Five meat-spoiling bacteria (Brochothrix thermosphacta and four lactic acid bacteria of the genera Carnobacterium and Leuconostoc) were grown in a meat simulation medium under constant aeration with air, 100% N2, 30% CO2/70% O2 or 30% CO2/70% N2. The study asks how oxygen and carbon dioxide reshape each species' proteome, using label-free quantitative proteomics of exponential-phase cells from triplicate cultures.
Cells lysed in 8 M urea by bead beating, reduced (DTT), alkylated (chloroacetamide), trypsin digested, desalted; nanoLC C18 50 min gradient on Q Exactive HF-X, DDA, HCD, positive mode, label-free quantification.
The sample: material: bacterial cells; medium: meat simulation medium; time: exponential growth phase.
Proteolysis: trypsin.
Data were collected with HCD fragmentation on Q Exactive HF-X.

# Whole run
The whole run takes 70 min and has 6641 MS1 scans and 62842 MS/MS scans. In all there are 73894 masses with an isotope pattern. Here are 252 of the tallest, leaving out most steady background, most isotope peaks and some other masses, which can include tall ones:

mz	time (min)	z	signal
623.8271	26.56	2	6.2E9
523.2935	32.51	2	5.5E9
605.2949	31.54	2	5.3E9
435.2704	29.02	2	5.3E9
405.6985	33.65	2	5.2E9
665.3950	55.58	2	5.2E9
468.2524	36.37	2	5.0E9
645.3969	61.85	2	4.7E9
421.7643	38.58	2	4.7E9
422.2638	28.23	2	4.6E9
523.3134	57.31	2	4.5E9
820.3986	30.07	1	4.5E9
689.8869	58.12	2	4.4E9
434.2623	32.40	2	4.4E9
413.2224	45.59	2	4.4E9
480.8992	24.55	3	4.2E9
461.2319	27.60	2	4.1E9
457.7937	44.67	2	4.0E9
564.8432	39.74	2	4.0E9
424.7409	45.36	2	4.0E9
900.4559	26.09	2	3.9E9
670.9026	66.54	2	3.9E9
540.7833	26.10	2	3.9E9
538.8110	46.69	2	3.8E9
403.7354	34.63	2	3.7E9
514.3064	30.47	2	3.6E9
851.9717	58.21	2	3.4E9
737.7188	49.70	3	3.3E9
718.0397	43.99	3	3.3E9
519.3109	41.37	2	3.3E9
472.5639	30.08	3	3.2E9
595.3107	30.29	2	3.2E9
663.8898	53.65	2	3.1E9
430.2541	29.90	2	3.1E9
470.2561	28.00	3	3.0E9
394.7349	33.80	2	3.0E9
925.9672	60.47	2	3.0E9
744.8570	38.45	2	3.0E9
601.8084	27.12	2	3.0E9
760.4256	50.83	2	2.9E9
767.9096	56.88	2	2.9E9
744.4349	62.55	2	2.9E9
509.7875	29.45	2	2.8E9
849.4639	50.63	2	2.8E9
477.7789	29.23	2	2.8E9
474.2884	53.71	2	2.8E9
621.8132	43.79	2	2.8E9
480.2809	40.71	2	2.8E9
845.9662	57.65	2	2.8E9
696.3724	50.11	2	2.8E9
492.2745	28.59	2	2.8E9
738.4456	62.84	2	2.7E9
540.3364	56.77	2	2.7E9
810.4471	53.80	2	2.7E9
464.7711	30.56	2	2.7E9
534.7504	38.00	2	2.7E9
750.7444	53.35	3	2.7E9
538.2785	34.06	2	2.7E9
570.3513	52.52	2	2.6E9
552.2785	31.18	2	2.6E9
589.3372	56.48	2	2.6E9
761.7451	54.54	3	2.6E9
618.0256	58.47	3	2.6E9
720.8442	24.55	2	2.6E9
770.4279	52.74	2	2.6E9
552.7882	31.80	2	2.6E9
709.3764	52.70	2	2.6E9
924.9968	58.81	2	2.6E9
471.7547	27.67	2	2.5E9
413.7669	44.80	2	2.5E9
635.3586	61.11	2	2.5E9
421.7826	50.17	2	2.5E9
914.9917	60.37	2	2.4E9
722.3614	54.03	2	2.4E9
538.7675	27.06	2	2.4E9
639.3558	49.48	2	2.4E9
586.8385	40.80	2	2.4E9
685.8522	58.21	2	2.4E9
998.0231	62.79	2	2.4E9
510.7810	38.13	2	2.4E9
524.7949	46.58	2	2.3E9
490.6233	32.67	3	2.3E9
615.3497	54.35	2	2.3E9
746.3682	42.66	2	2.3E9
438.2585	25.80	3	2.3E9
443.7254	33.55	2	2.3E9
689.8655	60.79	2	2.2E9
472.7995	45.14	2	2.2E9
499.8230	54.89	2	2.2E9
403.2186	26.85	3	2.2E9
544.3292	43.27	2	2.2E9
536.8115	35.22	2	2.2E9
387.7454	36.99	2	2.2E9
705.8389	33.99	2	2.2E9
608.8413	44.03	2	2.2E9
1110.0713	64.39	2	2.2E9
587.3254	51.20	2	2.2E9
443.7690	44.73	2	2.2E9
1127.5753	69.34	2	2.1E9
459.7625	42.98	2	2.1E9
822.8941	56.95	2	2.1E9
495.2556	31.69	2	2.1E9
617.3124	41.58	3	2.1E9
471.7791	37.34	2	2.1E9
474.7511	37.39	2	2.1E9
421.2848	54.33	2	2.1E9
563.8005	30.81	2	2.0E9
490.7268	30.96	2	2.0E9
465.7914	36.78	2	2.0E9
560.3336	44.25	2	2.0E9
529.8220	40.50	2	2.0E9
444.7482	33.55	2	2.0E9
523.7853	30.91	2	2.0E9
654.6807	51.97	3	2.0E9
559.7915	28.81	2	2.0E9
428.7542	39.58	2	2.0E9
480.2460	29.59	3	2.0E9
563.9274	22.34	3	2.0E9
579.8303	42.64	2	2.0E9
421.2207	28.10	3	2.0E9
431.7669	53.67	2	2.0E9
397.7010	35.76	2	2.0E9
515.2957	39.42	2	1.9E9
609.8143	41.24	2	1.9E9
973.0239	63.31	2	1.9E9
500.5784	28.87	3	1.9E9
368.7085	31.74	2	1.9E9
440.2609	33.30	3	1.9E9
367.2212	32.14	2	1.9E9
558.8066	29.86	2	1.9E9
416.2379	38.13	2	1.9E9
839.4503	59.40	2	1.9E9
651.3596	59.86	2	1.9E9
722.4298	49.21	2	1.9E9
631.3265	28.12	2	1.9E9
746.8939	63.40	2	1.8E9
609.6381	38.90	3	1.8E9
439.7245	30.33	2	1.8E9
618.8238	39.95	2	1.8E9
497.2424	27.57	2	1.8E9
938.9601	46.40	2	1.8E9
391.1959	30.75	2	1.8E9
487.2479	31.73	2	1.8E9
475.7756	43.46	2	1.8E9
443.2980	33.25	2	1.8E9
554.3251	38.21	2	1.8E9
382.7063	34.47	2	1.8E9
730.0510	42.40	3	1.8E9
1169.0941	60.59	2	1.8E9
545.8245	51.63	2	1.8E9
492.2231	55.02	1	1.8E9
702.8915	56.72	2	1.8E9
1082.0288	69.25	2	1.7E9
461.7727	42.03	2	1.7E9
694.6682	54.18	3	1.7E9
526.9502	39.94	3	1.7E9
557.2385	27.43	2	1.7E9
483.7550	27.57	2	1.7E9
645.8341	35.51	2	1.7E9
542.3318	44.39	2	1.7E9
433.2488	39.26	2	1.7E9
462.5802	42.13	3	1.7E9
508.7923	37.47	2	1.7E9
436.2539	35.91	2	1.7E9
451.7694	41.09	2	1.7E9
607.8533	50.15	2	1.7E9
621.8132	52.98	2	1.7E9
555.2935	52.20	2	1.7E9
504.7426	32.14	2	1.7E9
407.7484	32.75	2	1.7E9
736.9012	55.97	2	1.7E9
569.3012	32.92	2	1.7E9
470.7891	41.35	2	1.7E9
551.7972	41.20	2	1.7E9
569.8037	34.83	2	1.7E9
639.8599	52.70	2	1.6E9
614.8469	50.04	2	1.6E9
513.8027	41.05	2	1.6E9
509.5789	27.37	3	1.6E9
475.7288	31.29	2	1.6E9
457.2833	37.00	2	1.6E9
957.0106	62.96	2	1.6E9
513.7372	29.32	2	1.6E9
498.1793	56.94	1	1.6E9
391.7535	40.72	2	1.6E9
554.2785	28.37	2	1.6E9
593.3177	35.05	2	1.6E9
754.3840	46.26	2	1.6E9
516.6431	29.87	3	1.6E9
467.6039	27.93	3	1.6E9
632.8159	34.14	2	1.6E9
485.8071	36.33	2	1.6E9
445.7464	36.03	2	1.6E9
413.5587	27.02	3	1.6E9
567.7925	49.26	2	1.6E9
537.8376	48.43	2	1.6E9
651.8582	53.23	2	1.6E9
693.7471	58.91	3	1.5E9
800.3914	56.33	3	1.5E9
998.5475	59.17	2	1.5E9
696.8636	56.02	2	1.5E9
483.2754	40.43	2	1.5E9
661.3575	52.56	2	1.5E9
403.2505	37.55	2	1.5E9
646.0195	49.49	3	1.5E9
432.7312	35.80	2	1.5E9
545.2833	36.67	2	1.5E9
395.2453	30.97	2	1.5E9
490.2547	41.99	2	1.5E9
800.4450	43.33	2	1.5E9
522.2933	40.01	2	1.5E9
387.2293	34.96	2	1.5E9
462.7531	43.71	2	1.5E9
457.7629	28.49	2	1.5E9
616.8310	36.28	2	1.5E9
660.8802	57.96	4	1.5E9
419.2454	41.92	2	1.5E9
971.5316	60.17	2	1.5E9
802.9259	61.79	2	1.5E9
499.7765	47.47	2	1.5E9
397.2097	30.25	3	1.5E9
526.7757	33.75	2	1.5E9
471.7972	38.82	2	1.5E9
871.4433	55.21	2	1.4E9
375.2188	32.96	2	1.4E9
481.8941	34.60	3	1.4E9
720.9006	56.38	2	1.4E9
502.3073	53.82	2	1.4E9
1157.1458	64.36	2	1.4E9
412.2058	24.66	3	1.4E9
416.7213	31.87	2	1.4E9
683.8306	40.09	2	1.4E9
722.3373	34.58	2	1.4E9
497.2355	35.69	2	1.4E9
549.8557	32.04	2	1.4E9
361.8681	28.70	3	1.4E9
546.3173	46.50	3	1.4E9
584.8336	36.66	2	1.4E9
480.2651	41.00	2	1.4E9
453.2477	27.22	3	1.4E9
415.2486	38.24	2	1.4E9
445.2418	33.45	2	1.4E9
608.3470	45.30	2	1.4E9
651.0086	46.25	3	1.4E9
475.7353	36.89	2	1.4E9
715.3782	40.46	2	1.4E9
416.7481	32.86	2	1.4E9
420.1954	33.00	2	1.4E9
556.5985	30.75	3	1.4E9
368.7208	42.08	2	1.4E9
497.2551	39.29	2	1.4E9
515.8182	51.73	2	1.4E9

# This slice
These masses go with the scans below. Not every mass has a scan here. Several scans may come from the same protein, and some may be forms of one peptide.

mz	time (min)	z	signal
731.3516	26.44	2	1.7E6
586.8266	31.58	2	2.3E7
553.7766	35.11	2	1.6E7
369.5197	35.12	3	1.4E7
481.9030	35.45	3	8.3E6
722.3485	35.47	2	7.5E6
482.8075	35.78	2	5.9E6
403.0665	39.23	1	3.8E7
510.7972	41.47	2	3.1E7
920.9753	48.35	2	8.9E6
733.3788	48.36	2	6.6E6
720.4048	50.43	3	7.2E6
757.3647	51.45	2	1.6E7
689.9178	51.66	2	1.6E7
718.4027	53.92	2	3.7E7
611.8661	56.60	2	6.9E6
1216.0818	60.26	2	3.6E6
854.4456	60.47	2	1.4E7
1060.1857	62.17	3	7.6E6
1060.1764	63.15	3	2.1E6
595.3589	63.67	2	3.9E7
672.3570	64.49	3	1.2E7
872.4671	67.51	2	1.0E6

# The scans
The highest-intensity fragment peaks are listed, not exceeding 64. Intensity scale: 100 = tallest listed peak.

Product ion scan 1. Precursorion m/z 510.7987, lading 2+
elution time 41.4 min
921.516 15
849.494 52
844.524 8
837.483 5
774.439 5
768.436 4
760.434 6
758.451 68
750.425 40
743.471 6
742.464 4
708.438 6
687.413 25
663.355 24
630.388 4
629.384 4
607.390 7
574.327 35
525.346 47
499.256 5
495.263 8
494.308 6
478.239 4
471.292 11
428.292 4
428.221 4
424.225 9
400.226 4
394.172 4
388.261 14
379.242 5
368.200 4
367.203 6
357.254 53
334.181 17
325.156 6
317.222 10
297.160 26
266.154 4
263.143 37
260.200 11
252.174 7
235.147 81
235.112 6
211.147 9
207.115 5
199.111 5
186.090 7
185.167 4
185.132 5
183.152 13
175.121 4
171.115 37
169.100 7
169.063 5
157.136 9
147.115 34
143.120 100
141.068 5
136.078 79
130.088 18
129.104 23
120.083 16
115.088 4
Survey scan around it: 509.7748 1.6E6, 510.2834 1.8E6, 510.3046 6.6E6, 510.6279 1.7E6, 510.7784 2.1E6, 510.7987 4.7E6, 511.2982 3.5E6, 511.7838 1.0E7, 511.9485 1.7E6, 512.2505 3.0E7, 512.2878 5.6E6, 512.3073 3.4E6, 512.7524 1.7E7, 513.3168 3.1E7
Possible peptides:
1. VYAIGEAGLK, probability 99%
Protein: TIGR01457 family HAD-type hydrolase (RAK27_00065, A0AAW9K3X3)
Annotated peaks:
m/z 147.12: y1
m/z 260.20: y2
m/z 317.22: y3
m/z 388.26: y4
m/z 574.33: y6
m/z 687.41: y7
m/z 758.45: y8
m/z 921.52: y9
m/z 263.14: b2
m/z 334.18: b3
m/z 129.10: y1-H2O
m/z 130.09: y1-NH3
m/z 235.15: a2
m/z 143.12: internal-IG-CO
m/z 157.14: internal-AI-CO
m/z 171.12: internal-IG
m/z 185.13: internal-AI
m/z 207.12: internal-YA-CO
m/z 235.11: internal-YA
m/z 136.08: Y immonium

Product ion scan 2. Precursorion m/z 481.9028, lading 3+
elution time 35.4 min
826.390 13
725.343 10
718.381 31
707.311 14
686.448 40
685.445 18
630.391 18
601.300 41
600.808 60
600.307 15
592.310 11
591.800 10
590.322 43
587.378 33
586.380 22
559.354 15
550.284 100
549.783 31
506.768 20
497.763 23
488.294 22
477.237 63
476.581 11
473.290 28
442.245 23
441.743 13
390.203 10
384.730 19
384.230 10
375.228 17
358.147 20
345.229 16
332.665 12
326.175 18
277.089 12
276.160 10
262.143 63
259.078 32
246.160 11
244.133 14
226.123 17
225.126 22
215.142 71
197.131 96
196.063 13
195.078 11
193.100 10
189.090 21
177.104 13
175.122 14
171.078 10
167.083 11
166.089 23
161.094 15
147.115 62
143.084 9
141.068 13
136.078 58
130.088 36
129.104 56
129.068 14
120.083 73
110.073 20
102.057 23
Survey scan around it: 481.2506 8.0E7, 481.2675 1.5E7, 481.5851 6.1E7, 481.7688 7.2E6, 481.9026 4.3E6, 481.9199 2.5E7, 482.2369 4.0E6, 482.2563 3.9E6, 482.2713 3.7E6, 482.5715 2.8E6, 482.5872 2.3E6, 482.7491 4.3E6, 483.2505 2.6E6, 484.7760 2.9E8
Possible peptides:
1. YDKDGAGFLSNEK, probability 99%
Protein: Cellulose biosynthesis cyclic di-GMP-binding regulatory protein BcsB (RAK27_11115, A0AAW9K010)
Annotated peaks:
m/z 147.12: y1
m/z 276.16: y2
m/z 390.20: y3
m/z 477.24: y4
m/z 590.32: y5
m/z 707.31: b7
m/z 129.10: y1-H2O
m/z 130.09: y1-NH3
m/z 102.06: E immonium
m/z 120.08: F immonium
m/z 136.08: Y immonium

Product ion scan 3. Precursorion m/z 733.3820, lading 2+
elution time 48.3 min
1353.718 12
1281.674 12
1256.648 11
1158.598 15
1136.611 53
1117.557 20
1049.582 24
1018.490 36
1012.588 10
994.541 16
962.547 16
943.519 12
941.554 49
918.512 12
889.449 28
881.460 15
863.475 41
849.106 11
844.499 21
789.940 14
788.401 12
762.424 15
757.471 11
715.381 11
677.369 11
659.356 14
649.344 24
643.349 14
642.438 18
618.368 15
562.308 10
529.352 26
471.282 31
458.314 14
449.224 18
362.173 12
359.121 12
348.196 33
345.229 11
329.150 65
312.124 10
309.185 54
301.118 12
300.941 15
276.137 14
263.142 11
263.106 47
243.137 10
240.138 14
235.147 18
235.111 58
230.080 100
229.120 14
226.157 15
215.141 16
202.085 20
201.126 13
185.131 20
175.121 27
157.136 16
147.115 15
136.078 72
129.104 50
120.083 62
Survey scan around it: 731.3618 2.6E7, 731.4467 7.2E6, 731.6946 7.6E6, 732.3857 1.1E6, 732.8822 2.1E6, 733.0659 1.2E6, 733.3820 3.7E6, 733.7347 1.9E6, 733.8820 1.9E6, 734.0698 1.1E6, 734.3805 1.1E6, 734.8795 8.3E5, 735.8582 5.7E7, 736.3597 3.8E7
Possible peptides:
1. NDVSSVTLSINGMK selected as M+1, probability 99%
Protein: Cellulose biosynthesis cyclic di-GMP-binding regulatory protein BcsB (RAK27_11115, A0AAW9K010)
Annotated peaks:
m/z 147.12: y1
m/z 449.22: y4
m/z 562.31: y5
m/z 649.34: y6
m/z 762.42: y7
m/z 863.48: y8
m/z 962.55: y9
m/z 1049.58: y10
m/z 1136.61: y11
m/z 230.08: b2
m/z 329.15: b3
m/z 129.10: y1-H2O
m/z 312.12: b3-NH3
m/z 202.09: a2

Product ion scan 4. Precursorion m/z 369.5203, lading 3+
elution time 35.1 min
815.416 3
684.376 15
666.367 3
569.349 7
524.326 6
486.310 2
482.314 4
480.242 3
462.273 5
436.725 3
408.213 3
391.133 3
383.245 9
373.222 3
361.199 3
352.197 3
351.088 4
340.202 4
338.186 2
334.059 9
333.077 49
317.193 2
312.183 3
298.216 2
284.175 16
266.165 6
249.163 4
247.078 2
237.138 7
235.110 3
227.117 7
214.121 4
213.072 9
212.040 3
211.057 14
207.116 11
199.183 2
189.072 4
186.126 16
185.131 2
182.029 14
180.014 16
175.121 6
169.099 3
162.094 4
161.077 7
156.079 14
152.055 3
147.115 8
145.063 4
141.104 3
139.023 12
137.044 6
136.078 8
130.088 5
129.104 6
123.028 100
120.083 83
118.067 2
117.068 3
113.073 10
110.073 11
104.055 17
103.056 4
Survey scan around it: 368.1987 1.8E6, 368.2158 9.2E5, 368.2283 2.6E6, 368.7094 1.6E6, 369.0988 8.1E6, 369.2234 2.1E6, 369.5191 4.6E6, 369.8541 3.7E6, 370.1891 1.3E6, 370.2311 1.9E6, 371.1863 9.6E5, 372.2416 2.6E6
Possible peptides:
1. FSGMDSVVHK, probability 99%
Protein: Cellulose biosynthesis cyclic di-GMP-binding regulatory protein BcsB (RAK27_11115, A0AAW9K010)
Annotated peaks:
m/z 147.12: y1
m/z 284.18: y2
m/z 383.25: y3
m/z 482.31: y4
m/z 569.35: y5
m/z 684.38: y6
m/z 815.42: y7
m/z 408.21: y7^2+
m/z 436.73: y8^2+
m/z 480.24: y9^2+
m/z 235.11: b2
m/z 129.10: y1-H2O
m/z 130.09: y1-NH3
m/z 266.17: y2-H2O
m/z 666.37: y6-H2O
m/z 207.12: a2
m/z 391.13: internal-SGMD
m/z 104.06: M immonium
m/z 110.07: H immonium
m/z 120.08: F immonium

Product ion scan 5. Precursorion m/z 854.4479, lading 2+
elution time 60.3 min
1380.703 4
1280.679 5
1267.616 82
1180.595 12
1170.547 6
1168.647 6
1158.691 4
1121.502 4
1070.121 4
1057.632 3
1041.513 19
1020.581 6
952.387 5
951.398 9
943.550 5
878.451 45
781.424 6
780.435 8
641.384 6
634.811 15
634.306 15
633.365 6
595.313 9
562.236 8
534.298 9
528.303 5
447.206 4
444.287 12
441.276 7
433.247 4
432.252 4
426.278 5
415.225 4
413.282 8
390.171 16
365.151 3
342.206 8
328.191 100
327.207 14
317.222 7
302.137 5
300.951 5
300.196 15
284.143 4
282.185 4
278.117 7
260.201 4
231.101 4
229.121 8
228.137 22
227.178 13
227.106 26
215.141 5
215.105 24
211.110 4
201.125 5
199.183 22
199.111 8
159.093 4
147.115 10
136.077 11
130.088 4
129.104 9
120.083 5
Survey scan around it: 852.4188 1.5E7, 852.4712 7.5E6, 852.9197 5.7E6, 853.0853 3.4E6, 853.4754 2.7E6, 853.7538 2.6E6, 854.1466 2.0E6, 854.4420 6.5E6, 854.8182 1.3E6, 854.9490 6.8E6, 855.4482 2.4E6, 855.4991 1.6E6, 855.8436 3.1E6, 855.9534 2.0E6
Possible peptides:
1. VDILPEYPWYDGLK, probability 99%
Protein: Glucosamine-6-phosphate deaminase (RAK27_16005, A0AAW9K614)
Annotated peaks:
m/z 147.12: y1
m/z 260.20: y2
m/z 317.22: y3
m/z 432.25: y4
m/z 595.31: y5
m/z 878.45: y7
m/z 1041.51: y8
m/z 1267.62: y10
m/z 634.31: y10^2+
m/z 1380.70: y11
m/z 215.11: b2
m/z 328.19: b3
m/z 441.28: b4
m/z 129.10: y1-H2O
m/z 130.09: y1-NH3
m/z 415.23: y4-NH3
m/z 300.20: a3
m/z 413.28: a4
m/z 199.11: internal-PE-CO
m/z 201.13: internal-DI-CO
m/z 227.11: internal-PE
m/z 229.12: internal-DI
m/z 284.14: internal-PW
m/z 342.21: internal-DIL
m/z 390.17: internal-PEY
m/z 447.21: internal-YPW
m/z 562.24: internal-PWYD
m/z 136.08: Y immonium
m/z 159.09: W immonium
m/z 634.81: y10^2+ isotope
Further peaks fit a co-eluting peptide: LLTEALGDKVQLVGDDLFVTNTAK [z=3] - b2 227.18, y4 433.25, y5 534.30, y6 633.37, y7 780.44, y11 1180.60

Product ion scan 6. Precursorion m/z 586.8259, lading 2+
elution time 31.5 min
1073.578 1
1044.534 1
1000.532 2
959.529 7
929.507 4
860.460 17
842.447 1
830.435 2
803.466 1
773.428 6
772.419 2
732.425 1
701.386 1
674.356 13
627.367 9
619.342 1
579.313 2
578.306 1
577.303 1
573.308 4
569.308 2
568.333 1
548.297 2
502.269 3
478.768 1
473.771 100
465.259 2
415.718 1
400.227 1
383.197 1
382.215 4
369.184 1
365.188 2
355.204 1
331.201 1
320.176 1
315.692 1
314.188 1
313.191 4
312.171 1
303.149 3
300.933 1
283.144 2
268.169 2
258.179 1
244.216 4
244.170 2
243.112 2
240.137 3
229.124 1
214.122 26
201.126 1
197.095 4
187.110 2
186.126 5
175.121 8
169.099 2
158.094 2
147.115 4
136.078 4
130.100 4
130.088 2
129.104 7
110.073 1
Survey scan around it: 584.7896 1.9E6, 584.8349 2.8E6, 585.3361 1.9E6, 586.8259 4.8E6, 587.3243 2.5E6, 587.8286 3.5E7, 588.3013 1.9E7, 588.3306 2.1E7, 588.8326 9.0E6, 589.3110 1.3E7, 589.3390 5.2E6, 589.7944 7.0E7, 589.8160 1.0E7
Possible peptides:
1. VNVSVTAGNSPK, probability 99%
Protein: Glucosamine-6-phosphate deaminase (RAK27_16005, A0AAW9K614)
Annotated peaks:
m/z 147.12: y1
m/z 244.17: y2
m/z 331.20: y3
m/z 502.27: y5
m/z 573.31: y6
m/z 674.36: y7
m/z 773.43: y8
m/z 860.46: y9
m/z 959.53: y10
m/z 1073.58: y11
m/z 214.12: b2
m/z 313.19: b3
m/z 400.23: b4
m/z 842.45: b9
m/z 129.10: y1-H2O
m/z 130.09: y1-NH3
m/z 197.10: b2-NH3
m/z 382.22: b4-H2O
m/z 383.20: b4-NH3
m/z 186.13: a2
m/z 578.31: p-NH3^2+
m/z 243.11: internal-AGN

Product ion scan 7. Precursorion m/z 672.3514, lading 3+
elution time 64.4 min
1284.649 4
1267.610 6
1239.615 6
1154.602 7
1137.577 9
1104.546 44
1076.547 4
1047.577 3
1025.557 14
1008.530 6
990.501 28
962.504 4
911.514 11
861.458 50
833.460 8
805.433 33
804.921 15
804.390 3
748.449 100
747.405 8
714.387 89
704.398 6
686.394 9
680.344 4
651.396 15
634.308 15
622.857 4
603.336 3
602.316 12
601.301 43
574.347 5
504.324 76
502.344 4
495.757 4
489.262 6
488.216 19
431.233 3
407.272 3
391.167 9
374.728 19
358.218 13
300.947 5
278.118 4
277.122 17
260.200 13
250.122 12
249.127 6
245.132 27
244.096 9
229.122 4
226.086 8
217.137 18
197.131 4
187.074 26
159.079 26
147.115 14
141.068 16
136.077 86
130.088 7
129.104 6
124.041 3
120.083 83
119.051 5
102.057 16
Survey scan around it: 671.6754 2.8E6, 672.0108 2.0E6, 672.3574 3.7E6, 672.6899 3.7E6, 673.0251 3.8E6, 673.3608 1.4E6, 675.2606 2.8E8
Possible peptides:
1. DRTDLLFENYPFPFLK, probability 90%
Protein: Cellulose biosynthesis cyclic di-GMP-binding regulatory protein BcsB (RAK27_11115, A0AAW9K010)
Annotated peaks:
m/z 147.12: y1
m/z 260.20: y2
m/z 407.27: y3
m/z 504.32: y4
m/z 651.40: y5
m/z 748.45: y6
m/z 374.73: y6^2+
m/z 911.51: y7
m/z 1025.56: y8
m/z 1154.60: y9
m/z 488.22: b4
m/z 601.30: b5
m/z 714.39: b6
m/z 861.46: b7
m/z 431.23: b7^2+
m/z 990.50: b8
m/z 495.76: b8^2+
m/z 1104.55: b9
m/z 1267.61: b10
m/z 634.31: b10^2+
m/z 129.10: y1-H2O
m/z 130.09: y1-NH3
m/z 1008.53: y8-NH3
m/z 1137.58: y9-NH3
m/z 1284.65: y10-NH3
m/z 686.39: a6
m/z 833.46: a7
m/z 962.50: a8
m/z 1076.55: a9
m/z 1239.62: a10
m/z 217.14: internal-PF-CO
m/z 226.09: internal-EN-H2O
m/z 229.12: internal-DL
m/z 244.10: internal-EN
m/z 245.13: internal-PF
m/z 249.13: internal-FE-CO
m/z 250.12: internal-NY-CO
m/z 277.12: internal-FE
m/z 278.12: internal-NY
m/z 358.22: internal-PFL
m/z 391.17: internal-FEN
m/z 102.06: E immonium
m/z 120.08: F immonium
m/z 136.08: Y immonium

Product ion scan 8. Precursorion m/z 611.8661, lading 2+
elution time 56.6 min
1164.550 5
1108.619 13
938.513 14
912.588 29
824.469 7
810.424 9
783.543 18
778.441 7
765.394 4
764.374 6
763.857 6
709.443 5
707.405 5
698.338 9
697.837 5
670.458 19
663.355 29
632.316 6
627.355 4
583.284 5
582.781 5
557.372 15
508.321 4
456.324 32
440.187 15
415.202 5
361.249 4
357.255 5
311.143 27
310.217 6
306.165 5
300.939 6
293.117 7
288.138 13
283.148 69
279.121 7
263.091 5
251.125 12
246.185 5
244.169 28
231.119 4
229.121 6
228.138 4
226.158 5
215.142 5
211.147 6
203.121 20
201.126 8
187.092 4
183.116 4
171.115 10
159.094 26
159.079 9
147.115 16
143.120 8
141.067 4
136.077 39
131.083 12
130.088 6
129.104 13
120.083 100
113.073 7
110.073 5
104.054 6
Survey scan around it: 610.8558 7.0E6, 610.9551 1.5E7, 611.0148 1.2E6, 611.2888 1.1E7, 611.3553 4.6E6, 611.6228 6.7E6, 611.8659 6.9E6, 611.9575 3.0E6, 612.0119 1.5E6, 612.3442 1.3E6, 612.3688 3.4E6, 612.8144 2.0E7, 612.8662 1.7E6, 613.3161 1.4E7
Possible peptides:
1. FYEIITPLVK, probability 99%
Protein: Glucosamine-6-phosphate deaminase (RAK27_16005, A0AAW9K614)
Annotated peaks:
m/z 147.12: y1
m/z 246.19: y2
m/z 456.32: y4
m/z 557.37: y5
m/z 670.46: y6
m/z 783.54: y7
m/z 912.59: y8
m/z 311.14: b2
m/z 440.19: b3
m/z 129.10: y1-H2O
m/z 130.09: y1-NH3
m/z 283.15: a2
m/z 211.15: internal-PL
m/z 215.14: internal-IT
m/z 293.12: internal-YE
m/z 310.22: internal-PLV
m/z 120.08: F immonium
m/z 136.08: Y immonium

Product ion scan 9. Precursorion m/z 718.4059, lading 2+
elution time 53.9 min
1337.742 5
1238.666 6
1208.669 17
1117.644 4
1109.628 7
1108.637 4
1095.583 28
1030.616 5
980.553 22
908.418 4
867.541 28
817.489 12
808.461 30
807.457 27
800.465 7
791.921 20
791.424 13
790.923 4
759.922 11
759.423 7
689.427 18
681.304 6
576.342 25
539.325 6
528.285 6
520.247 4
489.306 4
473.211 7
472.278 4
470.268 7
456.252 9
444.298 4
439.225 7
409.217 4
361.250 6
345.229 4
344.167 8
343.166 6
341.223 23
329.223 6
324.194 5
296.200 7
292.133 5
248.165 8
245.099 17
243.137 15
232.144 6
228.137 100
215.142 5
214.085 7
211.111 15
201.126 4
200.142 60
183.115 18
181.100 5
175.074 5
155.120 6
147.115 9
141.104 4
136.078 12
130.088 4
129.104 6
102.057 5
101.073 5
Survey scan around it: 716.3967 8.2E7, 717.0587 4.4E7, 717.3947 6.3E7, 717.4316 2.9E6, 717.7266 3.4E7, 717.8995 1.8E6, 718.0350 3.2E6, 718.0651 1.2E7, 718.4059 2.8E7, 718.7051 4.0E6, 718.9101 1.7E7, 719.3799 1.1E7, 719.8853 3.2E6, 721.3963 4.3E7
Possible peptides:
1. LNLDYQISQLTK, probability 99%
Protein: Cellulose biosynthesis cyclic di-GMP-binding regulatory protein BcsB (RAK27_11115, A0AAW9K010)
Annotated peaks:
m/z 147.12: y1
m/z 248.17: y2
m/z 361.25: y3
m/z 489.31: y4
m/z 576.34: y5
m/z 689.43: y6
m/z 817.49: y7
m/z 980.55: y8
m/z 1095.58: y9
m/z 1208.67: y10
m/z 228.14: b2
m/z 341.22: b3
m/z 456.25: b4
m/z 129.10: y1-H2O
m/z 130.09: y1-NH3
m/z 472.28: y4-NH3
m/z 800.47: y7-NH3
m/z 211.11: b2-NH3
m/z 324.19: b3-NH3
m/z 439.23: b4-NH3
m/z 200.14: a2
m/z 183.12: internal-IS-H2O
m/z 201.13: internal-IS
m/z 215.14: internal-LT
m/z 292.13: internal-YQ
m/z 343.17: internal-NLD
m/z 520.25: internal-LDYQ
m/z 101.07: Q immonium
m/z 136.08: Y immonium
Further peaks fit a co-eluting peptide: NLIEVPM[Oxidation]VESTIPHEVIGR [z=3] - y2 232.14, y3 345.23, y4 444.30, b4 470.27, y7 807.46

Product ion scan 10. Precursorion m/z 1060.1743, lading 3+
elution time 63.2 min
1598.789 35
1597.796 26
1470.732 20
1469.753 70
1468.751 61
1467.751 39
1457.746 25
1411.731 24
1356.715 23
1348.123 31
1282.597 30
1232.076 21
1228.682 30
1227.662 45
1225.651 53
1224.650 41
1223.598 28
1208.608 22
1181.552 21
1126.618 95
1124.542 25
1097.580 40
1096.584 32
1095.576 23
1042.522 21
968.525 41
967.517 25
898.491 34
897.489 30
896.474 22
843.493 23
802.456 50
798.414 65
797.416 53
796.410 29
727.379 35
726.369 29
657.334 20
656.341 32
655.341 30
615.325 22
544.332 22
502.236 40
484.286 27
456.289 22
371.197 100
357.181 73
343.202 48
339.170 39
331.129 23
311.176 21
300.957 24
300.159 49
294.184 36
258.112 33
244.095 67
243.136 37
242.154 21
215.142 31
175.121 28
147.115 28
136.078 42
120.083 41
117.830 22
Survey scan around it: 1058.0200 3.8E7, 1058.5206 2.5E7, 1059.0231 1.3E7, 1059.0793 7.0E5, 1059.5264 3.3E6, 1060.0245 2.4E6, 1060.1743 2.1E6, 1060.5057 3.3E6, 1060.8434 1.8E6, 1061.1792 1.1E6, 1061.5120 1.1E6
Possible peptides:
1. IEGAIMTTN[Deamidated]GEDQC[Carbamidomethyl]SLTETPADWLHIFK, probability 60%
2. IEGAIMTTNGEDQ[Deamidated]C[Carbamidomethyl]SLTETPADWLHIFK, probability 10%
Localization is not certain.
Protein: Cellulose biosynthesis cyclic di-GMP-binding regulatory protein BcsB (RAK27_11115, A0AAW9K010), if the peptide is right
Annotated peaks (first sequence):
m/z 147.12: y1
m/z 294.18: y2
m/z 544.33: y4
m/z 843.49: y6
m/z 1126.62: y9
m/z 1227.66: y10
m/z 1356.72: y11
m/z 1457.75: y12
m/z 1181.55: y20^2+
m/z 1232.08: y21^2+
m/z 1282.60: y22^2+
m/z 1348.12: y23^2+
m/z 243.14: b2
m/z 300.16: b3
m/z 371.20: b4
m/z 484.29: b5
m/z 615.33: b6
m/z 215.14: a2
m/z 343.20: a4
m/z 456.29: a5
m/z 242.15: internal-GAI
m/z 258.11: internal-EGA
m/z 120.08: F immonium

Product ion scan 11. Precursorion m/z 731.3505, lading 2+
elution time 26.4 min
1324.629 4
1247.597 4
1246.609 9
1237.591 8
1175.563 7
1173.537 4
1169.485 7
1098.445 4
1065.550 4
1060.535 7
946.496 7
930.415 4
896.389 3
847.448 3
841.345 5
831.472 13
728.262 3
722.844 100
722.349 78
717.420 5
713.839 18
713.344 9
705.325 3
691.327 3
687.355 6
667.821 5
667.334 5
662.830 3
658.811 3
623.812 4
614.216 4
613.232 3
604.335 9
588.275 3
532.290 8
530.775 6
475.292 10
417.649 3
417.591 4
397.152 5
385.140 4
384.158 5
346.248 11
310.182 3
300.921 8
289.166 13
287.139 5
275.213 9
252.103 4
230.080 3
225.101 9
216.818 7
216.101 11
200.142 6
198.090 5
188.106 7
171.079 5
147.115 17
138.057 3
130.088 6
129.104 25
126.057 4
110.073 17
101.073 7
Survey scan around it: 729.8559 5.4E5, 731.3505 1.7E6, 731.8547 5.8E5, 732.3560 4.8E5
Possible peptides:
1. HSGDAFTVDKDNR, probability 90%
Protein: Cellulose biosynthesis cyclic di-GMP-binding regulatory protein BcsB (RAK27_11115, A0AAW9K010)
Annotated peaks:
m/z 289.17: y2
m/z 532.29: y4
m/z 1065.55: y9
m/z 1237.59: y11
m/z 1324.63: y12
m/z 225.10: b2
m/z 397.15: b4
m/z 930.42: b9
m/z 1173.54: b11
m/z 722.35: p-H2O^2+
m/z 110.07: H immonium
m/z 722.84: p-H2O^2+ isotope

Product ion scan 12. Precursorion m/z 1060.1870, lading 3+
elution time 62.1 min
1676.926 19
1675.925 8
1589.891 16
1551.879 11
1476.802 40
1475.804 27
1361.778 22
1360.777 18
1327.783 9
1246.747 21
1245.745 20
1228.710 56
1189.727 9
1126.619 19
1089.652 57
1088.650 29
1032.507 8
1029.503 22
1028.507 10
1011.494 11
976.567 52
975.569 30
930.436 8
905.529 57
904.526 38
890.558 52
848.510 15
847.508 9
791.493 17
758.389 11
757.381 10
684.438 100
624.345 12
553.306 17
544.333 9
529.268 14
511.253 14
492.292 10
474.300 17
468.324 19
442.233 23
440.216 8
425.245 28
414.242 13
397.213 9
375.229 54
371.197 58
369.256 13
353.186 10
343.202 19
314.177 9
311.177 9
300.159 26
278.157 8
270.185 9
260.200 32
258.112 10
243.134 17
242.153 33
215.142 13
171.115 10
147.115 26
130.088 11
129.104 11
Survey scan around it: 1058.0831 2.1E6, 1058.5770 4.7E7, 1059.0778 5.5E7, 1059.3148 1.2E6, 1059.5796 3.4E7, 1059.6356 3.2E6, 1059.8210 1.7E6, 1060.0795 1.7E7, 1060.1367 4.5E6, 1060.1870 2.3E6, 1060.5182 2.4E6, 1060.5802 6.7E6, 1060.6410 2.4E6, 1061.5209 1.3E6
Possible peptides:
1. IEGAIMTTNGEDQC[Carbamidomethyl]SLTETPADWLHIFK selected as M+1, probability 50%
2. IEGAIMTTN[Deamidated]GEDQC[Carbamidomethyl]SLTETPADWLHIFK, probability 5%
The extra dalton could be deamidation or an isotope peak.
Protein: Cellulose biosynthesis cyclic di-GMP-binding regulatory protein BcsB (RAK27_11115, A0AAW9K010), if the peptide is right
Annotated peaks (first sequence):
m/z 147.12: y1
m/z 544.33: y4
m/z 1126.62: y9
m/z 243.13: b2
m/z 300.16: b3
m/z 371.20: b4
m/z 129.10: y1-H2O
m/z 130.09: y1-NH3
m/z 353.19: b4-H2O
m/z 215.14: a2
m/z 343.20: a4

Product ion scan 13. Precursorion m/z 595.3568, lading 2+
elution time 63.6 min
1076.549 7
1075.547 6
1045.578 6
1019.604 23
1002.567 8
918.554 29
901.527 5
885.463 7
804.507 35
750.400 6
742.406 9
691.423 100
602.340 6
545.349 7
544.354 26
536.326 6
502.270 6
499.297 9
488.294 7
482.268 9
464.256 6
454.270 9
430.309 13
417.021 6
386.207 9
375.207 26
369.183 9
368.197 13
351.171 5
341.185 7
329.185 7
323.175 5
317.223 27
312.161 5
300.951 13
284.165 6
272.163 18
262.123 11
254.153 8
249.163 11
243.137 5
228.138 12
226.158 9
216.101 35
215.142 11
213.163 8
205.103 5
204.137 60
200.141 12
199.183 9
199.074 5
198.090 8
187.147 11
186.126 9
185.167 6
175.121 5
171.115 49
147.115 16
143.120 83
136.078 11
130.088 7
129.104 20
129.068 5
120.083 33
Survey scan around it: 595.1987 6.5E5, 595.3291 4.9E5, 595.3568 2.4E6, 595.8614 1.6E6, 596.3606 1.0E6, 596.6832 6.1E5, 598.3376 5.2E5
Possible peptides:
1. GLTNIFNLLGK, probability 99%
Protein: Cellulose biosynthesis cyclic di-GMP-binding regulatory protein BcsB (RAK27_11115, A0AAW9K010)
Annotated peaks:
m/z 147.12: y1
m/z 204.14: y2
m/z 317.22: y3
m/z 430.31: y4
m/z 544.35: y5
m/z 691.42: y6
m/z 804.51: y7
m/z 918.55: y8
m/z 1019.60: y9
m/z 171.12: b2
m/z 272.16: b3
m/z 386.21: b4
m/z 499.30: b5
m/z 129.10: y1-H2O
m/z 130.09: y1-NH3
m/z 186.13: y2-H2O
m/z 901.53: y8-NH3
m/z 1002.57: y9-NH3
m/z 254.15: b3-H2O
m/z 368.20: b4-H2O
m/z 369.18: b4-NH3
m/z 482.27: b5-NH3
m/z 742.41: b7-H2O
m/z 143.12: a2
m/z 187.15: internal-LT-CO
m/z 198.09: internal-TN-H2O
m/z 200.14: internal-NI-CO
m/z 215.14: internal-LT
m/z 216.10: internal-TN
m/z 228.14: internal-NI
m/z 262.12: internal-FN
m/z 329.19: internal-LTN
m/z 375.21: internal-NIF
m/z 488.29: internal-IFNL
m/z 120.08: F immonium

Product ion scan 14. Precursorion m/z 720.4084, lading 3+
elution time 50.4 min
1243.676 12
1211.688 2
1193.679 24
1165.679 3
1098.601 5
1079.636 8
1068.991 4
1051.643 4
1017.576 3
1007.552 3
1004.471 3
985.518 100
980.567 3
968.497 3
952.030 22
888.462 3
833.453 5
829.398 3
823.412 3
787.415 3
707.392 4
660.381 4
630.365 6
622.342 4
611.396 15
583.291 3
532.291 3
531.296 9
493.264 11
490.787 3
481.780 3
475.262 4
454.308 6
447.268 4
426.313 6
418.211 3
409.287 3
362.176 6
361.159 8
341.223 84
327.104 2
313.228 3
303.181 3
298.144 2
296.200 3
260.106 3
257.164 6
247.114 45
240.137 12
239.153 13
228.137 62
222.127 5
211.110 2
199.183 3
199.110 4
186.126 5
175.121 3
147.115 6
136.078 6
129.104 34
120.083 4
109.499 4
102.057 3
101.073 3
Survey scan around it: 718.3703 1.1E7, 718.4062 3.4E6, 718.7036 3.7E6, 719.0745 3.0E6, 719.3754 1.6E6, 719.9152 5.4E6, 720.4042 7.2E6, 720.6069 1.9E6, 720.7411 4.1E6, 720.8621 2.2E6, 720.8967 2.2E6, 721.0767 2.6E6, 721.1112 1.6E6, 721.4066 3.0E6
Possible peptides:
1. KQPTYIGKPEAIIMEEALK, probability 90%
Protein: TIGR01457 family HAD-type hydrolase (RAK27_00065, A0AAW9K3X3)
Annotated peaks:
m/z 147.12: y1
m/z 833.45: y7
m/z 1017.58: y9
m/z 1243.68: y11
m/z 622.34: y11^2+
m/z 952.03: y17^2+
m/z 257.16: b2
m/z 228.14: b4^2+
m/z 129.10: y1-H2O
m/z 313.23: y3-H2O
m/z 1007.55: y18-NH3^2+
m/z 239.15: b2-H2O
m/z 240.14: b2-NH3
m/z 120.08: b2-H2O^2+
m/z 298.14: internal-PEA
m/z 362.18: internal-PTY
m/z 475.26: internal-PTYI
m/z 660.38: internal-PTYIGK
m/z 101.07: Q immonium
m/z 102.06: E immonium
m/z 136.08: Y immonium
Further peaks fit a co-eluting peptide: INLIPTGANLEQR [z=2] - y1 175.12, y2 303.18, b3 341.22, b4 454.31, y7 787.42, y8 888.46, y9 985.52, y10 1098.60, y11 1211.69

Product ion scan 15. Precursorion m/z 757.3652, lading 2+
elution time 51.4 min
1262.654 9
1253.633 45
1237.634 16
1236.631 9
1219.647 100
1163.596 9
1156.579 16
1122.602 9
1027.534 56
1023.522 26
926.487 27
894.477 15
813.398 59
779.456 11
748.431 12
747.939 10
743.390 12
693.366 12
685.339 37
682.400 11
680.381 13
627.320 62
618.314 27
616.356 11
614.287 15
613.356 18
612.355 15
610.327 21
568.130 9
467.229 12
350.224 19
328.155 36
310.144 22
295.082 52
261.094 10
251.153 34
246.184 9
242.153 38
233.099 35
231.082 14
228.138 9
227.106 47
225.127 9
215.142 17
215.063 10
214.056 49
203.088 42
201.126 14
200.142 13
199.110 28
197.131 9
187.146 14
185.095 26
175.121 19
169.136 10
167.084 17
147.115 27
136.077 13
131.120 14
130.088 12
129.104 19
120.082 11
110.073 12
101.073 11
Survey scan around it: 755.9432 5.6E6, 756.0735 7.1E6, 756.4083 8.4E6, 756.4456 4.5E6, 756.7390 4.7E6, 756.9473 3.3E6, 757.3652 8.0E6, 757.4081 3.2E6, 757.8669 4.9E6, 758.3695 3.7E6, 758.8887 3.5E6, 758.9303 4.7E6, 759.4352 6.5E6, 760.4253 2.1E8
Possible peptides:
1. EMPETIQAFYER, probability 99%
Protein: Cellulose biosynthesis cyclic di-GMP-binding regulatory protein BcsB (RAK27_11115, A0AAW9K010)
Annotated peaks:
m/z 175.12: y1
m/z 467.23: y3
m/z 685.34: y5
m/z 813.40: y6
m/z 926.49: y7
m/z 1027.53: y8
m/z 1156.58: y9
m/z 1253.63: y10
m/z 627.32: y10^2+
m/z 261.09: b2
m/z 618.31: y10-H2O^2+
m/z 233.10: a2
m/z 310.14: internal-PET-H2O
m/z 328.16: internal-PET
m/z 101.07: Q immonium
m/z 120.08: F immonium
m/z 136.08: Y immonium

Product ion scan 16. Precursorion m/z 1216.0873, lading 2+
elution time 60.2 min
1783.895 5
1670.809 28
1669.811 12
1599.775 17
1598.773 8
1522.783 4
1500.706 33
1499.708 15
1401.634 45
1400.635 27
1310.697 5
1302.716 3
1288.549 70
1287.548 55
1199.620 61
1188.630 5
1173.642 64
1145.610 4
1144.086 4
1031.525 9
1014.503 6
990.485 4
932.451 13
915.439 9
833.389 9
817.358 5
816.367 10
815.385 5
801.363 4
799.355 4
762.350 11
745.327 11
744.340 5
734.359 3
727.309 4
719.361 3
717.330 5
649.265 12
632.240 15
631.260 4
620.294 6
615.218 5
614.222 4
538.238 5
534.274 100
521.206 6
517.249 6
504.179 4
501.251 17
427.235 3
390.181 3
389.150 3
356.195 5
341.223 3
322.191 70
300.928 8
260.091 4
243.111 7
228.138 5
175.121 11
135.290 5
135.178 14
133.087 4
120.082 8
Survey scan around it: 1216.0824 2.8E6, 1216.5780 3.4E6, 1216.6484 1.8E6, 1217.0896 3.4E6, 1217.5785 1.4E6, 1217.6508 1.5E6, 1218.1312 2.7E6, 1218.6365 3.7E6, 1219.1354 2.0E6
Possible peptides:
1. DGSFNQIAVVLPEEMNADYYR, probability 99%
Protein: Cellulose biosynthesis cyclic di-GMP-binding regulatory protein BcsB (RAK27_11115, A0AAW9K010)
Annotated peaks:
m/z 175.12: y1
m/z 501.25: y3
m/z 801.36: y6
m/z 1287.55: y10
m/z 1400.64: y11
m/z 1499.71: y12
m/z 1598.77: y13
m/z 1669.81: y14
m/z 260.09: b3
m/z 521.21: b5
m/z 649.27: b6
m/z 762.35: b7
m/z 833.39: b8
m/z 932.45: b9
m/z 1031.53: b10
m/z 389.15: b4-H2O
m/z 504.18: b5-NH3
m/z 631.26: b6-H2O
m/z 632.24: b6-NH3
m/z 744.34: b7-H2O
m/z 745.33: b7-NH3
m/z 815.39: b8-H2O
m/z 816.37: b8-NH3
m/z 915.44: b9-NH3
m/z 1014.50: b10-NH3
m/z 734.36: a7
m/z 356.20: internal-NQI
m/z 390.18: internal-FNQ
m/z 427.24: internal-NQIA
m/z 120.08: F immonium
m/z 1288.55: y10 isotope
m/z 1401.63: y11 isotope

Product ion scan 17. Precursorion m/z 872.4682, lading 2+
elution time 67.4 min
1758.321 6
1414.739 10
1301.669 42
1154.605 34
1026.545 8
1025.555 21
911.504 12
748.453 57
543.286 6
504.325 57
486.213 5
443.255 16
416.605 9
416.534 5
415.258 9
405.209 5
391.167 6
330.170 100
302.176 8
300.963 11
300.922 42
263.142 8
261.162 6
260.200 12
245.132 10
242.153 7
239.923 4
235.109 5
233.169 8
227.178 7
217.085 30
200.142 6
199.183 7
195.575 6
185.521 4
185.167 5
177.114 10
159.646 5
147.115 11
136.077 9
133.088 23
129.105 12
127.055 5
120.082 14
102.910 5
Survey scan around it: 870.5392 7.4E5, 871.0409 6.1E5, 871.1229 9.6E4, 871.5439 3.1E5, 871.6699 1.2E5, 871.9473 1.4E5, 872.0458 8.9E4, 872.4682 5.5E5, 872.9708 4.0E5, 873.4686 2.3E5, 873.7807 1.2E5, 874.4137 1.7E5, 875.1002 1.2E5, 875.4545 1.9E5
Compared with scan 7, the neutral mass is about 271.11 Da lighter. Recurring here: scan 7's y1, y2, y4, y6, y7, y8 and y9.
Possible peptides:
1. TDLLFENYPFPFLK, probability 99%
Protein: Cellulose biosynthesis cyclic di-GMP-binding regulatory protein BcsB (RAK27_11115, A0AAW9K010)
Annotated peaks:
m/z 147.12: y1
m/z 260.20: y2
m/z 504.33: y4
m/z 748.45: y6
m/z 911.50: y7
m/z 1025.56: y8
m/z 1154.61: y9
m/z 1301.67: y10
m/z 1414.74: y11
m/z 217.09: b2
m/z 330.17: b3
m/z 443.26: b4
m/z 129.11: y1-H2O
m/z 302.18: a3
m/z 415.26: a4
m/z 199.18: internal-LL-CO
m/z 227.18: internal-LL
m/z 233.17: internal-LF-CO
m/z 245.13: internal-PF
m/z 261.16: internal-LF
m/z 391.17: internal-FEN
m/z 120.08: F immonium
m/z 136.08: Y immonium

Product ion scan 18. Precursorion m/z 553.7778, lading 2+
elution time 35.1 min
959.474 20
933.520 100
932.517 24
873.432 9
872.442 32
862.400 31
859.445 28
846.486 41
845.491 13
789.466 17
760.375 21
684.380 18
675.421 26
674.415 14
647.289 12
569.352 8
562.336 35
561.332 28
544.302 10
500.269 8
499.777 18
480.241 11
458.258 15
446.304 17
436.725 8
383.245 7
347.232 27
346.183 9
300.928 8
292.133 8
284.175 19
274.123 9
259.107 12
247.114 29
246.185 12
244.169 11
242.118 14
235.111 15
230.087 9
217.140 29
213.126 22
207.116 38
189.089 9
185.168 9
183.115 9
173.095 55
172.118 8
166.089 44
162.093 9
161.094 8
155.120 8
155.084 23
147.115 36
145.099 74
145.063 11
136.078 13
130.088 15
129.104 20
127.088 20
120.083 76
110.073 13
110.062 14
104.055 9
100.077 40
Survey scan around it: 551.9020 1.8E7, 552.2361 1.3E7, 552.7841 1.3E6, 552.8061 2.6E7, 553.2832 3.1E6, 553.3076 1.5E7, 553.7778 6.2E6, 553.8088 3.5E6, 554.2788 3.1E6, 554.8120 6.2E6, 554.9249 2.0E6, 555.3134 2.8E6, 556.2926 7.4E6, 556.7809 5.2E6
The same neutral mass as scan 4, at another charge and at about the same time. The peaks in common include scan 4's b2, y1, y2, y3, y5, y6, y8^2+ and y9^2+.
Possible peptides:
1. FSGMDSVVHK, probability 99%
Protein: Cellulose biosynthesis cyclic di-GMP-binding regulatory protein BcsB (RAK27_11115, A0AAW9K010)
Annotated peaks:
m/z 147.12: y1
m/z 284.18: y2
m/z 383.25: y3
m/z 569.35: y5
m/z 684.38: y6
m/z 872.44: y8
m/z 436.73: y8^2+
m/z 959.47: y9
m/z 480.24: y9^2+
m/z 235.11: b2
m/z 292.13: b3
m/z 129.10: y1-H2O
m/z 130.09: y1-NH3
m/z 274.12: b3-H2O
m/z 207.12: a2
m/z 104.06: M immonium
m/z 110.07: H immonium
m/z 120.08: F immonium
Further peaks fit a co-eluting peptide: ATSGNIDVTVK [z=2] - b2 173.10, y2 246.19, y3 347.23, y4 446.30, y5 561.33, y6 674.42, y9 932.52

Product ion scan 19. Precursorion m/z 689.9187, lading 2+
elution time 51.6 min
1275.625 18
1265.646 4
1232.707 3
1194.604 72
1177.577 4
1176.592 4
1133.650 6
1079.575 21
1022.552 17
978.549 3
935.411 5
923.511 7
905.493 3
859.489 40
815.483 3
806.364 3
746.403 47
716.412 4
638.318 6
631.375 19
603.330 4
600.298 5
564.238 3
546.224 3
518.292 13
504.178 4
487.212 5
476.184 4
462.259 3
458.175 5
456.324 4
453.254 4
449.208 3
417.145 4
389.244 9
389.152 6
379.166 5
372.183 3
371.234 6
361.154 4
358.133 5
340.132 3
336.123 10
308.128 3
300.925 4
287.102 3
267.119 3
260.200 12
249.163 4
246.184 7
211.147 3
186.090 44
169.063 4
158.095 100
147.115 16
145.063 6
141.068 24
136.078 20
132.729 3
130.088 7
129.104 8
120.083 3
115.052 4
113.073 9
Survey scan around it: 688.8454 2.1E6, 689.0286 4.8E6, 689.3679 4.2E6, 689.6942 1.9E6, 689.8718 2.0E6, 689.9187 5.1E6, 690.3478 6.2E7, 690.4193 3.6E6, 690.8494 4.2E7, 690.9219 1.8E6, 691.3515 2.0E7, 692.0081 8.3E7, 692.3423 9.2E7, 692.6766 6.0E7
Relative to scan 8, the neutral mass is about 156.11 Da heavier. The peaks in common include that scan's y1, y2 and y4.
Possible peptides:
1. RFYEIITPLVK, probability 90%
Protein: Glucosamine-6-phosphate deaminase (RAK27_16005, A0AAW9K614)
Annotated peaks:
m/z 147.12: y1
m/z 246.18: y2
m/z 456.32: y4
m/z 923.51: b7
m/z 462.26: b7^2+
m/z 1133.65: b9
m/z 129.10: y1-H2O
m/z 130.09: y1-NH3
m/z 905.49: b7-H2O
m/z 453.25: b7-H2O^2+
m/z 120.08: F immonium
m/z 136.08: Y immonium
Further peaks fit a co-eluting peptide: DNGLYVIGIGNSR [z=2] - b3 287.10, y6 603.33, y7 716.41, y8 815.48, y9 978.55

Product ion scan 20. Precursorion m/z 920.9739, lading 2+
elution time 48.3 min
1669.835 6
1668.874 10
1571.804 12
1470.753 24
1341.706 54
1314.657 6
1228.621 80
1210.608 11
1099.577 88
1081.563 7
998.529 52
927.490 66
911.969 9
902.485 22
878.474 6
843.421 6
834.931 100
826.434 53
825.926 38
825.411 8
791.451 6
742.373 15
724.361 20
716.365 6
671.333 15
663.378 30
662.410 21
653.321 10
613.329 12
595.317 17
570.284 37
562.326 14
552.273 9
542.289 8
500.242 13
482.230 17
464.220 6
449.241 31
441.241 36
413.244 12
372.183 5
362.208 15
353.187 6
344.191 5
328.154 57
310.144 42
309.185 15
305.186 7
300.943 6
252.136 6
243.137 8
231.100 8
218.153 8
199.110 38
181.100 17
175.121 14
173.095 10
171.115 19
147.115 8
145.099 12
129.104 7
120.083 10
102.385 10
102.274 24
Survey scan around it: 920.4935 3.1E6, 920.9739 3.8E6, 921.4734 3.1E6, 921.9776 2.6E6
Possible peptides:
1. ATPTELETATYTLSGSAK, probability 99%
Protein: Cellulose biosynthesis cyclic di-GMP-binding regulatory protein BcsB (RAK27_11115, A0AAW9K010)
Annotated peaks:
m/z 147.12: y1
m/z 218.15: y2
m/z 305.19: y3
m/z 362.21: y4
m/z 449.24: y5
m/z 562.33: y6
m/z 663.38: y7
m/z 826.43: y8
m/z 927.49: y9
m/z 998.53: y10
m/z 1099.58: y11
m/z 1228.62: y12
m/z 1341.71: y13
m/z 1470.75: y14
m/z 1571.80: y15
m/z 834.93: y16^2+
m/z 173.10: b2
m/z 500.24: b5
m/z 613.33: b6
m/z 742.37: b7
m/z 843.42: b8
m/z 129.10: y1-H2O
m/z 1081.56: y11-H2O
m/z 1210.61: y12-H2O
m/z 825.93: y16-H2O^2+
m/z 252.14: b3-H2O
m/z 353.19: b4-H2O
m/z 482.23: b5-H2O
m/z 595.32: b6-H2O
m/z 724.36: b7-H2O
m/z 825.41: b8-H2O
m/z 145.10: a2
m/z 911.97: p-H2O^2+
m/z 171.12: internal-TP-CO
m/z 181.10: internal-TP-H2O
m/z 199.11: internal-TP
m/z 231.10: internal-TE
m/z 243.14: internal-EL
m/z 310.14: internal-PTE-H2O
m/z 328.15: internal-PTE
m/z 372.18: internal-ELE
m/z 441.24: internal-PTEL
m/z 570.28: internal-PTELE
m/z 671.33: internal-PTELET

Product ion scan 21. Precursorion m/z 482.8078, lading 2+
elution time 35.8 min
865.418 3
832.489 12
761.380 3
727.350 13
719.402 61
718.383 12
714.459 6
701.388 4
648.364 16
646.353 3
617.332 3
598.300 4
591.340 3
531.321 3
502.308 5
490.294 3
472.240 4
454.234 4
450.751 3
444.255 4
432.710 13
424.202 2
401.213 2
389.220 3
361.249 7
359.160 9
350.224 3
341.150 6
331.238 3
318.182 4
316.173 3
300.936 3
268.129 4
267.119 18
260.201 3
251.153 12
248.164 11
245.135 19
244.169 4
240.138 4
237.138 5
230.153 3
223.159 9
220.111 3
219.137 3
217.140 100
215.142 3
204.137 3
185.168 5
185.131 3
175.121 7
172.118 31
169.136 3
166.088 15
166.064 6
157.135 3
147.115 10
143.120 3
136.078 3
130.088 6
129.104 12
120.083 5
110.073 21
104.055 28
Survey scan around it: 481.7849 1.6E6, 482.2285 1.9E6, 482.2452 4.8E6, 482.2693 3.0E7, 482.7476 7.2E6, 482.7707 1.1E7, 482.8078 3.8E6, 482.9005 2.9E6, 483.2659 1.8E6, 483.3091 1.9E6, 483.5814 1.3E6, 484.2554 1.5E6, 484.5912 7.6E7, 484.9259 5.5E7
Possible peptides:
1. HLVLIANGK, probability 90%
Protein: Glucosamine-6-phosphate deaminase (RAK27_16005, A0AAW9K614)
Annotated peaks:
m/z 147.12: y1
m/z 204.14: y2
m/z 318.18: y3
m/z 389.22: y4
m/z 502.31: y5
m/z 714.46: y7
m/z 251.15: b2
m/z 350.22: b3
m/z 129.10: y1-H2O
m/z 130.09: y1-NH3
m/z 223.16: a2
m/z 110.07: H immonium
Further peaks fit a co-eluting peptide: MLAGTEITK [z=2] - b2 245.14, y2 248.16, b3 316.17, y3 361.25, y4 490.29, y5 591.34, y6 648.36, y7 719.40, y8 832.49

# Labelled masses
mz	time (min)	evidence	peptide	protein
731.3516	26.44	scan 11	HSGDAFTVDKDNR	Cellulose biosynthesis cyclic di-GMP-binding regulatory protein BcsB (A0AAW9K010)
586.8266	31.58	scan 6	VNVSVTAGNSPK	Glucosamine-6-phosphate deaminase (A0AAW9K614)
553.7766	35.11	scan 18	FSGMDSVVHK	Cellulose biosynthesis cyclic di-GMP-binding regulatory protein BcsB (A0AAW9K010)
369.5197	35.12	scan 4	FSGMDSVVHK	Cellulose biosynthesis cyclic di-GMP-binding regulatory protein BcsB (A0AAW9K010)
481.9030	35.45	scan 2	YDKDGAGFLSNEK	Cellulose biosynthesis cyclic di-GMP-binding regulatory protein BcsB (A0AAW9K010)
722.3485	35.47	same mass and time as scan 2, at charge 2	YDKDGAGFLSNEK	Cellulose biosynthesis cyclic di-GMP-binding regulatory protein BcsB (A0AAW9K010)
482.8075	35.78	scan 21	HLVLIANGK	Glucosamine-6-phosphate deaminase (A0AAW9K614)
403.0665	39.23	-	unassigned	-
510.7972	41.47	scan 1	VYAIGEAGLK	TIGR01457 family HAD-type hydrolase (A0AAW9K3X3)
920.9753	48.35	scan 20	ATPTELETATYTLSGSAK	Cellulose biosynthesis cyclic di-GMP-binding regulatory protein BcsB (A0AAW9K010)
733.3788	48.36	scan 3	NDVSSVTLSINGMK selected as M+1	Cellulose biosynthesis cyclic di-GMP-binding regulatory protein BcsB (A0AAW9K010)
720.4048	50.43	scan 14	KQPTYIGKPEAIIMEEALK	TIGR01457 family HAD-type hydrolase (A0AAW9K3X3)
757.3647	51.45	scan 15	EMPETIQAFYER	Cellulose biosynthesis cyclic di-GMP-binding regulatory protein BcsB (A0AAW9K010)
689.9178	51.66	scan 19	RFYEIITPLVK	Glucosamine-6-phosphate deaminase (A0AAW9K614)
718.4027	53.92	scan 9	LNLDYQISQLTK	Cellulose biosynthesis cyclic di-GMP-binding regulatory protein BcsB (A0AAW9K010)
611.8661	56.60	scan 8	FYEIITPLVK	Glucosamine-6-phosphate deaminase (A0AAW9K614)
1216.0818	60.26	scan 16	DGSFNQIAVVLPEEMNADYYR	Cellulose biosynthesis cyclic di-GMP-binding regulatory protein BcsB (A0AAW9K010)
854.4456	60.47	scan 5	VDILPEYPWYDGLK	Glucosamine-6-phosphate deaminase (A0AAW9K614)
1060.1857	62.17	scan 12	IEGAIMTTNGEDQC[Carbamidomethyl]SLTETPADWLHIFK selected as M+1 (uncertain)	Cellulose biosynthesis cyclic di-GMP-binding regulatory protein BcsB (A0AAW9K010), if the peptide is right
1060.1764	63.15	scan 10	IEGAIMTTN[Deamidated]GEDQC[Carbamidomethyl]SLTETPADWLHIFK (uncertain)	Cellulose biosynthesis cyclic di-GMP-binding regulatory protein BcsB (A0AAW9K010), if the peptide is right
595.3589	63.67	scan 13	GLTNIFNLLGK	Cellulose biosynthesis cyclic di-GMP-binding regulatory protein BcsB (A0AAW9K010)
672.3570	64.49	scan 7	DRTDLLFENYPFPFLK	Cellulose biosynthesis cyclic di-GMP-binding regulatory protein BcsB (A0AAW9K010)
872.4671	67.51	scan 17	TDLLFENYPFPFLK	Cellulose biosynthesis cyclic di-GMP-binding regulatory protein BcsB (A0AAW9K010)

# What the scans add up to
- Scans 1 and 14: 2 peptides of TIGR01457 family HAD-type hydrolase (RAK27_00065, A0AAW9K3X3). These scans cover residues 89-98 and 174-192 of its 254 residues.
- Scans 2, 3, 4, 7, 9, 11, 13, 15, 16, 17, 18 and 20: 11 peptides of Cellulose biosynthesis cyclic di-GMP-binding regulatory protein BcsB (RAK27_11115, A0AAW9K010). These scans cover residues 67-92, 165-186, 196-213, 456-503, 552-564 and 618-630 of its 693 residues. Scans 10 and 12 may belong here too.
- Scans 5, 6, 8, 19 and 21: 5 peptides of Glucosamine-6-phosphate deaminase (RAK27_16005, A0AAW9K614). These scans cover residues 30-52, 148-161 and 185-193 of its 236 residues.